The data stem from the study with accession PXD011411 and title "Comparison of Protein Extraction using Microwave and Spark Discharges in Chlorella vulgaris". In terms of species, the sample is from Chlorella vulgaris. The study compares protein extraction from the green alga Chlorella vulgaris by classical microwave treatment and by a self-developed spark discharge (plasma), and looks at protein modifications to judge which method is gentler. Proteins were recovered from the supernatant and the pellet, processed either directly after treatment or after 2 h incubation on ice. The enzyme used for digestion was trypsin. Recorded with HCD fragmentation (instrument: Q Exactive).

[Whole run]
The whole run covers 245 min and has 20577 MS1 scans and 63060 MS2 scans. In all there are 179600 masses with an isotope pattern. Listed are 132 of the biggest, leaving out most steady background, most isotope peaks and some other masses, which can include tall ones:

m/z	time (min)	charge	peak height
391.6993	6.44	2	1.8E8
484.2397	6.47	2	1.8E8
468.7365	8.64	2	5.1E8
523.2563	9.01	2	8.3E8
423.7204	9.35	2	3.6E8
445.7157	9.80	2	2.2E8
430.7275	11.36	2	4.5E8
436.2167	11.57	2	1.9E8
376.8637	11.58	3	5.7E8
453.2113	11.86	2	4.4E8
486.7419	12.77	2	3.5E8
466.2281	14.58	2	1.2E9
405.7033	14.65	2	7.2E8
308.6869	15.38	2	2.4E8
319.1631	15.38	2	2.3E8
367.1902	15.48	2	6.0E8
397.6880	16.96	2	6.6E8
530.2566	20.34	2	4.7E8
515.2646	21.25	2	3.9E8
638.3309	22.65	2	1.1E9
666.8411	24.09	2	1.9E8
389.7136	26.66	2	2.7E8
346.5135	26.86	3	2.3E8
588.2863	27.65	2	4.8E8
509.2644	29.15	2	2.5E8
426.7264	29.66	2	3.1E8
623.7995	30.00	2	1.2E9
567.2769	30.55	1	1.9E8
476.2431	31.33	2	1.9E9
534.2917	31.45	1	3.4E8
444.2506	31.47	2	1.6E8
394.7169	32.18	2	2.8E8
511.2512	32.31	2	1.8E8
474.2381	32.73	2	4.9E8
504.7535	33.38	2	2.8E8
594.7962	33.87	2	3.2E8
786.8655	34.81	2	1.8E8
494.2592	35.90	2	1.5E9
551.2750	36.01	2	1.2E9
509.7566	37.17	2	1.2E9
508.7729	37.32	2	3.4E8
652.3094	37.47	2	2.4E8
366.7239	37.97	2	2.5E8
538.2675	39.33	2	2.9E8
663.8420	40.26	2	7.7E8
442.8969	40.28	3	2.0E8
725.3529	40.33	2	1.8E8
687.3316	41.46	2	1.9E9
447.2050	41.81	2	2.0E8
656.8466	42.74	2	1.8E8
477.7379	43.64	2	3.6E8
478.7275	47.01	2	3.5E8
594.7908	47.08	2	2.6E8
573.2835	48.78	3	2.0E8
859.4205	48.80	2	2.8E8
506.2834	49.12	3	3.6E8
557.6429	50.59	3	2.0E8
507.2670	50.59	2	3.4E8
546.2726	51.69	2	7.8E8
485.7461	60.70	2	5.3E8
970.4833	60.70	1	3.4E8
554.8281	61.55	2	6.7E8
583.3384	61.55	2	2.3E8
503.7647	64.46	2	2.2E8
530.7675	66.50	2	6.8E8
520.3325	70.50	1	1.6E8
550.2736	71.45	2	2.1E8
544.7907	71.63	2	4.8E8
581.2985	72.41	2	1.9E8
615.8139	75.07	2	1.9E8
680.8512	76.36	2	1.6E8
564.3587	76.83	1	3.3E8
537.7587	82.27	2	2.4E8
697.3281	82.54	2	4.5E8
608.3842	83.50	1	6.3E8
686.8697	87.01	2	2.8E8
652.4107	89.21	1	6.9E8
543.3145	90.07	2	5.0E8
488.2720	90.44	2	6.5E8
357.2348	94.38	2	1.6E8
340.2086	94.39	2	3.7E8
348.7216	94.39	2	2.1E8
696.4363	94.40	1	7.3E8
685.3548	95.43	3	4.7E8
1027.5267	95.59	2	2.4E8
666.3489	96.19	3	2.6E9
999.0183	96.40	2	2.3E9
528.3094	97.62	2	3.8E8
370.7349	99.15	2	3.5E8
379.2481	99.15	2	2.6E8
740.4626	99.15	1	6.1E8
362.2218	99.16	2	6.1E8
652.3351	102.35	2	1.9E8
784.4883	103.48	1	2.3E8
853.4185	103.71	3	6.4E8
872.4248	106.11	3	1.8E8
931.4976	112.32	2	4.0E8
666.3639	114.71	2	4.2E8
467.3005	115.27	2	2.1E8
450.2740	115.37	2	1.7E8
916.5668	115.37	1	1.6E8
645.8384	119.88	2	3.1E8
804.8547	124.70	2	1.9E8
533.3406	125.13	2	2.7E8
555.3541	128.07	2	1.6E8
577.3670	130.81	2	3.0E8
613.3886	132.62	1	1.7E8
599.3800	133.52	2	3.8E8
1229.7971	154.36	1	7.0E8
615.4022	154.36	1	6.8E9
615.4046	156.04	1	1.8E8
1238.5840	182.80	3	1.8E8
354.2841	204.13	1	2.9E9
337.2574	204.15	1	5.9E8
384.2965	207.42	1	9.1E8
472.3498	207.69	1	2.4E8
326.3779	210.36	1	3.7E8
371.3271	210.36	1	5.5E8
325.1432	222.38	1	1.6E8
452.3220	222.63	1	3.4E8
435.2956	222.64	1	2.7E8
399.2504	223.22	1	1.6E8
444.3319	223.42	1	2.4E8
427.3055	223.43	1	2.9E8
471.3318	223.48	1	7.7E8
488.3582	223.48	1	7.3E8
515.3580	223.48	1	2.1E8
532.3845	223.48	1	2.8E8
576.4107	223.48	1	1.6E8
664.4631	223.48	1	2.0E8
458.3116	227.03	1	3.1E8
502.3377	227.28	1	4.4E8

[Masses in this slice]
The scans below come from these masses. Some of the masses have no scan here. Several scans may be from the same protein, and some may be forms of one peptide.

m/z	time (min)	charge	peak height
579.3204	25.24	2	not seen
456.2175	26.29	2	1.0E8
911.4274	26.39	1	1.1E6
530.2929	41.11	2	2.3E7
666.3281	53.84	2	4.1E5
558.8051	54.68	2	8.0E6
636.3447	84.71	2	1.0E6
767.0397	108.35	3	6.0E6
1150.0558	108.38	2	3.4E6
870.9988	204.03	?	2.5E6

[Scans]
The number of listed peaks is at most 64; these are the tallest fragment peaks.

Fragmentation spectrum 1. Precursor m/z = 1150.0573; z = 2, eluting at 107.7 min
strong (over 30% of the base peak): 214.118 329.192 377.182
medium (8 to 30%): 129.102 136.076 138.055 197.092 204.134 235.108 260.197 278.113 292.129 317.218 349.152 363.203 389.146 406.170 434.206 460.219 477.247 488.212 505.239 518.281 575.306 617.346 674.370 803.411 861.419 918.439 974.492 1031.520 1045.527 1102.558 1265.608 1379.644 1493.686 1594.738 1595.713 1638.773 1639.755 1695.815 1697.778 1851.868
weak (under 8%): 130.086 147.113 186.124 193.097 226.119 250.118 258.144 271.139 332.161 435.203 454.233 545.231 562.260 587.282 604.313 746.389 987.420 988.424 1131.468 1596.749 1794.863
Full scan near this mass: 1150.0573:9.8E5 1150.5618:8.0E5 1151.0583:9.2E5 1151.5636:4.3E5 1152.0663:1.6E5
Explained peaks: 147.113 (y1+ +K), 260.197 (y2+ +L), 518.281 (y4+ +EE), 617.346 (y5+ +V), 803.411 (y6+ +E[Carbamidomethyl]), 918.439 (y7+ +D), 1031.520 (y8+ +L), 1102.558 (y9+ +A), 1265.608 (y10+ +Y), 1379.644 (y11+ +N), 1493.686 (y12+ +N), 1594.738 (y13+ +T), 1695.815 (y14+ +T), 1794.863 (y15+ +V), 1851.868 (y16+ +G), 214.118 (b2+ +VN), 377.182 (b3+ +Y), 505.239 (b5+ +AG), 604.313 (b6+ +V), 129.102 (y1-H2O+), 130.086 (y1-NH3+), 197.092 (b2-NH3+), 488.212 (b5-NH3+), 587.282 (b6-NH3+), 186.124 (a2+), 477.247 (a5+), 235.108 (internal YA), 250.118 (internal NY-CO), 258.144 (internal GVT), 278.113 (internal NY), 292.129 (internal YAG), 349.152 (internal NYA), 406.170 (internal NYAG), 136.076 (imm. Y)
Proposed sequence: VNYAGVTTNNYALDE[Carbamidomethyl]VEELK
Certainty: 0.20
Alternative assignments: VNYAGVTTNNYALD[Carbamidomethyl]EVEELK (0.20); VNYAGVTTNNYALDEVE[Carbamidomethyl]ELK (0.15); VNYAGVTTNNYALDEVEE[Carbamidomethyl]LK (0.15)
Positional isomers that this scan does not fully resolve.

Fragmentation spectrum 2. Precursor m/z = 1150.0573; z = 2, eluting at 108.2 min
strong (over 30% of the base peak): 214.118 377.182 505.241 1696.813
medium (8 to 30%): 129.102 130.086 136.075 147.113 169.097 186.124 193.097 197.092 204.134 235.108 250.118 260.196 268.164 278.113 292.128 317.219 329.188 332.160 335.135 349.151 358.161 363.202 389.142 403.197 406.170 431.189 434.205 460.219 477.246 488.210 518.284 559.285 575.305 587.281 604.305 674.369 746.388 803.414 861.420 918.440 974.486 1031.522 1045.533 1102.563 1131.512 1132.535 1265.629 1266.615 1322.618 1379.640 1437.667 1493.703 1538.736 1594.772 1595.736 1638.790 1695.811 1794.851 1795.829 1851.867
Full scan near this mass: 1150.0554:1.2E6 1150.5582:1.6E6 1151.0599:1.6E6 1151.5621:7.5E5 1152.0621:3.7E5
Explained peaks: 147.113 (y1+ +K), 260.196 (y2+ +L), 575.305 (y4+ +EE[Carbamidomethyl]), 674.369 (y5+ +V), 803.414 (y6+ +E), 918.440 (y7+ +D), 1031.522 (y8+ +L), 1102.563 (y9+ +A), 1265.629 (y10+ +Y), 1493.703 (y12+ +NN), 1594.772 (y13+ +T), 1695.811 (y14+ +T), 1794.851 (y15+ +V), 1851.867 (y16+ +G), 214.118 (b2+ +VN), 377.182 (b3+ +Y), 505.241 (b5+ +AG), 604.305 (b6+ +V), 129.102 (y1-H2O+), 130.086 (y1-NH3+), 197.092 (b2-NH3+), 431.189 (b4-NH3+), 488.210 (b5-NH3+), 587.281 (b6-NH3+), 186.124 (a2+), 477.246 (a5+), 235.108 (internal YA), 250.118 (internal NY-CO), 278.113 (internal NY), 292.128 (internal YAG), 349.151 (internal NYA), 358.161 (internal LDE), 406.170 (internal NYAG), 136.075 (imm. Y), 1696.813 (y14+ isotope)
Proposed sequence: VNYAGVTTNNYALDEVEE[Carbamidomethyl]LK
Certainty: 0.35
Alternative assignments: VNYAGVTTNNYALDEVE[Carbamidomethyl]ELK (0.35)
Positional isomers that this scan does not fully resolve.

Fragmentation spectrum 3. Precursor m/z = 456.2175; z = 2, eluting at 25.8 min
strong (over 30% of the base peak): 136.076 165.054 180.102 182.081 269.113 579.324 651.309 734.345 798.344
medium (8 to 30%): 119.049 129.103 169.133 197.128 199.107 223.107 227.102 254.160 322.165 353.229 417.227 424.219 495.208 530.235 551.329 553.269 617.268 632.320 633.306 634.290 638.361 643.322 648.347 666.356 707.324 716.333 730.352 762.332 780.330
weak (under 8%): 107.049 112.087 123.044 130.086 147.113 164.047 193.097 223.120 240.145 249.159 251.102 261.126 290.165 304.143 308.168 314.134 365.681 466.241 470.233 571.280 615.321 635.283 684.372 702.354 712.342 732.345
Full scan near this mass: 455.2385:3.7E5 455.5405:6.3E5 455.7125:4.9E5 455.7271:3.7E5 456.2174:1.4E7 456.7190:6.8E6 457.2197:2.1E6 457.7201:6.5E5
Explained peaks: 182.081 (y1+ +Y), 269.113 (y2+ +S), 495.208 (y4+ +PE), 651.309 (y5+ +R), 798.344 (y6+ +M[Oxidation]), 261.126 (b2+ +IM[Oxidation]), 417.227 (b3+ +R), 643.322 (b5+ +PE), 322.165 (b5++), 730.352 (b6+ +S), 365.681 (b6++), 251.102 (y2-H2O+), 734.345 (y6-CH4SO+), 780.330 (y6-H2O+), 197.128 (b2-CH4SO+), 353.229 (b3-CH4SO+), 579.324 (b5-CH4SO+), 666.356 (b6-CH4SO+), 712.342 (b6-H2O+), 424.219 (parent-CH4SO++), 199.107 (internal PE-CO), 227.102 (internal PE), 254.160 (internal RP), 304.143 (internal M[Oxidation]R), 314.134 (internal PES), 470.233 (internal RPES), 530.235 (internal M[Oxidation]RPE), 112.087 (imm. R-NH3), 136.076 (imm. Y)
Proposed sequence: IM[Oxidation]RPESY
Certainty: 0.98

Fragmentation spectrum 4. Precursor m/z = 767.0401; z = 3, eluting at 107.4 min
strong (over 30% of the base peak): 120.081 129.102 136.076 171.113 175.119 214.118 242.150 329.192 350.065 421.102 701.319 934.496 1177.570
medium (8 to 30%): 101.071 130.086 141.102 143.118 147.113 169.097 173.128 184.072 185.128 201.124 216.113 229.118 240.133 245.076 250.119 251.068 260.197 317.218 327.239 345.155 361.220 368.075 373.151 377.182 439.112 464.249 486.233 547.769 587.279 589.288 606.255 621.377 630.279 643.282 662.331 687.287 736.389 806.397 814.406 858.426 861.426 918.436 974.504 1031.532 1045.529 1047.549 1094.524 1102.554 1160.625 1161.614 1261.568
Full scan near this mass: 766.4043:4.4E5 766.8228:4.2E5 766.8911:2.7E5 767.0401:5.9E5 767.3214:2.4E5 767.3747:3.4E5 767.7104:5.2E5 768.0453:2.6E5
Explained peaks: 147.113 (y1+ +K), 260.197 (y2+ +L), 918.436 (y7+), 1031.532 (y8+ +L), 1102.554 (y9+ +A), 214.118 (b2+ +VN), 377.182 (b3+ +Y), 806.397 (b8+), 129.102 (y1-H2O+), 130.086 (y1-NH3+), 587.279 (b6-NH3+), 136.076 (imm. Y)
Proposed sequence: VNYAGVTTNNYALDEVE[Carbamidomethyl]ELK
Certainty: 0.10
Alternative assignments: VNYAGVTTNNYALDEVEE[Carbamidomethyl]LK (0.10); VNYAGVTTNNYALDE[Carbamidomethyl]VEELK (0.10); VNYAGVTTNNYALD[Carbamidomethyl]EVEELK (0.10)
Positional isomers that this scan does not fully resolve.

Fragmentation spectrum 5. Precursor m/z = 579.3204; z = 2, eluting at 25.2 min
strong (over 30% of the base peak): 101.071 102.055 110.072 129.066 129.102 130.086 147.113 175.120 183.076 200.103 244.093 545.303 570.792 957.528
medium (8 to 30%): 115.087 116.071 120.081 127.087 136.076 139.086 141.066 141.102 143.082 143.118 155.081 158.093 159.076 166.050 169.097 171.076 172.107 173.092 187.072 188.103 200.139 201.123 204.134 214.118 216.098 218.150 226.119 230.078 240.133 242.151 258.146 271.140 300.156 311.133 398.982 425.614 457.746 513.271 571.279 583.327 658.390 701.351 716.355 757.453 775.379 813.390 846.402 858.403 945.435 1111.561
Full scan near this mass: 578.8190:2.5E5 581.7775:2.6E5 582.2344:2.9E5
Explained peaks: 147.113 (y1+ +K), 218.150 (y2+ +A), 545.303 (y5+ +AQQ), 658.390 (y6+ +I), 757.453 (y7+ +V), 957.528 (y9+ +AE), 200.103 (b2+ +AQ), 271.140 (b3+ +A), 129.102 (y1-H2O+), 130.086 (y1-NH3+), 200.139 (y2-H2O+), 201.123 (y2-NH3+), 183.076 (b2-NH3+), 172.107 (a2+), 300.156 (internal AEV), 101.071 (imm. Q), 102.055 (imm. E)
Proposed sequence: AQAEVIAQQAK picked at isotope +1
Certainty: 0.99

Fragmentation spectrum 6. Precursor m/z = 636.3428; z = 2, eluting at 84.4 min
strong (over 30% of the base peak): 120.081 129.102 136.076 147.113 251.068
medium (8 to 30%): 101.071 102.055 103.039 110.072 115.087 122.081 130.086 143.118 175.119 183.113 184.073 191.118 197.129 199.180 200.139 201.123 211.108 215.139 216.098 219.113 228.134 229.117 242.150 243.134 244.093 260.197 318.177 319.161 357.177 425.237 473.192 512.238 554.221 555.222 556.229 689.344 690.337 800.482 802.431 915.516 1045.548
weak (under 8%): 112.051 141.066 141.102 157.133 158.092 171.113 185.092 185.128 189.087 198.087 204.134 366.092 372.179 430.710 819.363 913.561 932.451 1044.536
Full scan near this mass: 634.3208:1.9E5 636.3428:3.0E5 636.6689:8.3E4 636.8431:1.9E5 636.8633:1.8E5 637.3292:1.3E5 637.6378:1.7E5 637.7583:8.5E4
Explained peaks: 147.113 (y1+ +K), 318.177 (y3+ +GN), 689.344 (y6+ +EEL), 802.431 (y7+ +I), 915.516 (y8+ +L), 228.134 (b2+ +IN), 357.177 (b3+ +E), 129.102 (y1-H2O+), 130.086 (y1-NH3+), 211.108 (b2-NH3+), 200.139 (a2+), 372.179 (internal IEE), 102.055 (imm. E)
Proposed sequence: INELIEELGNK
Certainty: 0.99

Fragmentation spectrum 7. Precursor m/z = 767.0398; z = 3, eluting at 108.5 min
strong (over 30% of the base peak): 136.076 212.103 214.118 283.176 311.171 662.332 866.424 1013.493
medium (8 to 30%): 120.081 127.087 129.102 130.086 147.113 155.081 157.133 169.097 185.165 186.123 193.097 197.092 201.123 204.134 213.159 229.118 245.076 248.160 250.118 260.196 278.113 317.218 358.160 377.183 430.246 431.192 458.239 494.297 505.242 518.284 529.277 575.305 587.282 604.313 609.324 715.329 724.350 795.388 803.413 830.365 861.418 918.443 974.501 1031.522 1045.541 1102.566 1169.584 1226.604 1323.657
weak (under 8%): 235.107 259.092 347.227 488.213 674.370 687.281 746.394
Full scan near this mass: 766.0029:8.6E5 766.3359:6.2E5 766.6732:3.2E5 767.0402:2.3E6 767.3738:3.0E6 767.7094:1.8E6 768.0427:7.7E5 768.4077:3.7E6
Explained peaks: 147.113 (y1+ +K), 260.196 (y2+ +L), 575.305 (y4+ +E[Carbamidomethyl]E), 674.370 (y5+ +V), 803.413 (y6+ +E), 918.443 (y7+ +D), 1031.522 (y8+ +L), 1102.566 (y9+ +A), 214.118 (b2+ +VN), 377.183 (b3+ +Y), 505.242 (b5+ +AG), 604.313 (b6+ +V), 129.102 (y1-H2O+), 130.086 (y1-NH3+), 197.092 (b2-NH3+), 431.192 (b4-NH3+), 488.213 (b5-NH3+), 587.282 (b6-NH3+), 186.123 (a2+), 358.160 (internal LDE), 136.076 (imm. Y)
Proposed sequence: VNYAGVTTNNYALDEVE[Carbamidomethyl]ELK
Certainty: 0.35
Alternative assignments: VNYAGVTTNNYALDEVEE[Carbamidomethyl]LK (0.35)
Positional isomers that this scan does not fully resolve.

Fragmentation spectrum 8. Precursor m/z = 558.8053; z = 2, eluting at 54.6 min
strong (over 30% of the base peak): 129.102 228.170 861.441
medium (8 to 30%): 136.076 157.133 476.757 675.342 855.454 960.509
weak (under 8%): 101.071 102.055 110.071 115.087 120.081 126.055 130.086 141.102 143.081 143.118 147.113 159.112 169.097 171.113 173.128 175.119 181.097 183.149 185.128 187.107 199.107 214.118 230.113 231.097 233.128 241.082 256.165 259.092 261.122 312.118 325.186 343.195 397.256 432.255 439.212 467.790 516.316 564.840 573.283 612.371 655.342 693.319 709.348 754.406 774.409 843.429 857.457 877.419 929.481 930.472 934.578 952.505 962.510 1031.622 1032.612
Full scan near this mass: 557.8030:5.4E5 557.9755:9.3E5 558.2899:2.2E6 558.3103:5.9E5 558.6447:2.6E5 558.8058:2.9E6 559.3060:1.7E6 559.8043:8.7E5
Explained peaks: 175.119 (y1+ +R), 432.255 (y4+ +SGI), 675.342 (y6+ +DQ), 774.409 (y7+ +V), 861.441 (y8+ +S), 960.509 (y9+ +V), 256.165 (b2+ +[Carbamidomethyl]-VV), 343.195 (b3+ +S), 843.429 (y8-H2O+), 325.186 (b3-H2O+), 129.102 (a1+), 228.170 (a2+), 143.118 (internal GI-CO), 159.112 (internal VS-CO), 169.097 (internal VS-H2O), 171.113 (internal GI), 187.107 (internal VS), 101.071 (imm. Q)
Proposed sequence: [Carbamidomethyl]-VVSVDQSGIR
Certainty: 0.85

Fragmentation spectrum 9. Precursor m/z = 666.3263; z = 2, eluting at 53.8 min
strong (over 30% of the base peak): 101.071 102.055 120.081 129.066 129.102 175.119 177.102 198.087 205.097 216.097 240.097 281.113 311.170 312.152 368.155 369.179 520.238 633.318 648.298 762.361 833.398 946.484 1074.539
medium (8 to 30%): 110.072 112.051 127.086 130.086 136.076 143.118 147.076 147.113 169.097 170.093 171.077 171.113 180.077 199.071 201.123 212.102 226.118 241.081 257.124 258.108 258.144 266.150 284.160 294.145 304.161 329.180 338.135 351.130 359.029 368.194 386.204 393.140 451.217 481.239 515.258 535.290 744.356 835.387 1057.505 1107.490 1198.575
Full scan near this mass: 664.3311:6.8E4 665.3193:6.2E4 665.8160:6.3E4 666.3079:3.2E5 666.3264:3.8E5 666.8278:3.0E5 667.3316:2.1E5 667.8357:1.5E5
Explained peaks: 175.119 (y1+ +R), 304.161 (y2+ +E), 520.238 (y4+ +SE), 633.318 (y5+ +L), 762.361 (y6+ +E), 833.398 (y7+ +A), 946.484 (y8+ +L), 1074.539 (y9+ +Q), 258.108 (b2+ +EQ), 744.356 (y6-H2O+), 1057.505 (y9-NH3+), 240.097 (b2-H2O+), 241.081 (b2-NH3+), 368.155 (b3-H2O+), 481.239 (b4-H2O+), 102.055 (a1+), 101.071 (imm. Q)
Proposed sequence: EQQLAELSEER
Certainty: 0.99

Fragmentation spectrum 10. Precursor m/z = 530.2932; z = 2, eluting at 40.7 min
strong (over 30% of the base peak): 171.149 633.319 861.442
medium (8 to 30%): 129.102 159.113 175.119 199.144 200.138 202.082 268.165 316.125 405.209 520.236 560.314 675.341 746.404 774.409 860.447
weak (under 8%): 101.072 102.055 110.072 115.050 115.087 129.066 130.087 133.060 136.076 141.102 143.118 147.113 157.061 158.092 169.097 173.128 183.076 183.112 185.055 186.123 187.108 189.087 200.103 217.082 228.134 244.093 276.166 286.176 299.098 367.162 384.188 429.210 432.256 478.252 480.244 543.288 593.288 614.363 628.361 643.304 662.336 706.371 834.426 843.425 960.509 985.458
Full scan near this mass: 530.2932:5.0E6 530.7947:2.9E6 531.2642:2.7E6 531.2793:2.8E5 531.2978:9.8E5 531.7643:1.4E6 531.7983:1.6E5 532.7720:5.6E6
Compared with scan 8, this peptide measures about 57.02 Da lighter. Shared peaks include scan 8's y1+, y4+, y6+, y7+, y8+ and y9+. Moved by the same mass: scan 8's b2+ to 199.144, b3+ to 286.176.
Explained peaks: 175.119 (y1+ +R), 432.256 (y4+ +SGI), 560.314 (y5+ +Q), 675.341 (y6+ +D), 774.409 (y7+ +V), 861.442 (y8+ +S), 960.509 (y9+ +V), 199.144 (b2+ +VV), 286.176 (b3+ +S), 158.092 (y1-NH3+), 543.288 (y5-NH3+), 843.425 (y8-H2O+), 268.165 (b3-H2O+), 171.149 (a2+), 159.113 (internal VS-CO), 169.097 (internal VS-H2O), 187.108 (internal VS), 244.093 (internal DQ), 101.072 (imm. Q)
Proposed sequence: VVSVDQSGIR
Certainty: 0.99
Looks chimeric with: SNNLLDTER, 2+, precursor 531.26. Ions: 202.082 (b2+), 316.125 (b3+), 405.209 (y3+), 429.210 (b4+), 520.236 (y4+), 633.319 (y5+), 746.404 (y6+), 860.447 (y7+)

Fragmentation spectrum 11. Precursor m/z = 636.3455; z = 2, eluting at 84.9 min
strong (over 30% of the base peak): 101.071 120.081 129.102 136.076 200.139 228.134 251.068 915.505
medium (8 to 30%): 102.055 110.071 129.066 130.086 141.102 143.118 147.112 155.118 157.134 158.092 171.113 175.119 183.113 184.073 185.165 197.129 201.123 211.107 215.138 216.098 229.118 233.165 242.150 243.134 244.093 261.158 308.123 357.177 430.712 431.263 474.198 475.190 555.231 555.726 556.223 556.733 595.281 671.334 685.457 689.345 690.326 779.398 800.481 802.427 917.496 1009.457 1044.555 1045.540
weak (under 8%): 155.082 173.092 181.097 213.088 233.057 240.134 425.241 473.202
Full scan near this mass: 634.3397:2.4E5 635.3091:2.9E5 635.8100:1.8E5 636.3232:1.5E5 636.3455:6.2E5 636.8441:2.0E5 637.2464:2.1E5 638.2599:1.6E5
Same precursor as scan 6. Shared peaks include that scan's b2+, b3+, y1+, y6+, y7+ and y8+.
Explained peaks: 147.112 (y1+ +K), 261.158 (y2+ +N), 431.263 (y4+ +LG), 689.345 (y6+ +EE), 802.427 (y7+ +I), 915.505 (y8+ +L), 1044.555 (y9+ +E), 228.134 (b2+ +IN), 357.177 (b3+ +E), 129.102 (y1-H2O+), 130.086 (y1-NH3+), 671.334 (y6-H2O+), 211.107 (b2-NH3+), 200.139 (a2+), 102.055 (imm. E)
Proposed sequence: INELIEELGNK
Certainty: 0.99

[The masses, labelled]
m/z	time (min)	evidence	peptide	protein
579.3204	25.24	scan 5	AQAEVIAQQAK picked at isotope +1	Kinesin-like calmodulin-binding protein (A0A9D4TXG4)
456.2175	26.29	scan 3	IM[Oxidation]RPESY	Photosystem I reaction center subunit IV (A0A9D4TRA9)
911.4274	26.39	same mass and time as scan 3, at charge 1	IM[Oxidation]RPESY	Photosystem I reaction center subunit IV (A0A9D4TRA9)
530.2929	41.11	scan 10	VVSVDQSGIR	Photosystem I reaction center subunit IV (A0A9D4TRA9)
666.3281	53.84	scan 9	EQQLAELSEER	Kinesin-like calmodulin-binding protein (A0A9D4TXG4)
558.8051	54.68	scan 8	[Carbamidomethyl]-VVSVDQSGIR	Photosystem I reaction center subunit IV (A0A9D4TRA9)
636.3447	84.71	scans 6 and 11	INELIEELGNK	Kinesin-like calmodulin-binding protein (A0A9D4TXG4)
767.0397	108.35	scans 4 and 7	VNYAGVTTNNYALDEVE[Carbamidomethyl]ELK (only a guess)	Photosystem I reaction center subunit IV (A0A9D4TRA9), if the peptide is right
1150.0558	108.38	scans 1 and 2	VNYAGVTTNNYALDEVEE[Carbamidomethyl]LK (only a guess)	Photosystem I reaction center subunit IV (A0A9D4TRA9), if the peptide is right
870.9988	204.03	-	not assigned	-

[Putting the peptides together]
- Scans 3, 8 and 10: 2 peptides of Photosystem I reaction center subunit IV (D9Q98_003953, A0A9D4TRA9). These scans cover residues 46-52 and 60-69 of its 98 residues. Scans 1, 2, 4 and 7 may belong here too.
- Scans 5, 6, 9 and 11: 3 peptides of Kinesin-like calmodulin-binding protein (D9Q98_000054, A0A9D4TXG4). These scans cover residues 607-617, 724-734 and 771-781 of its 1187 residues.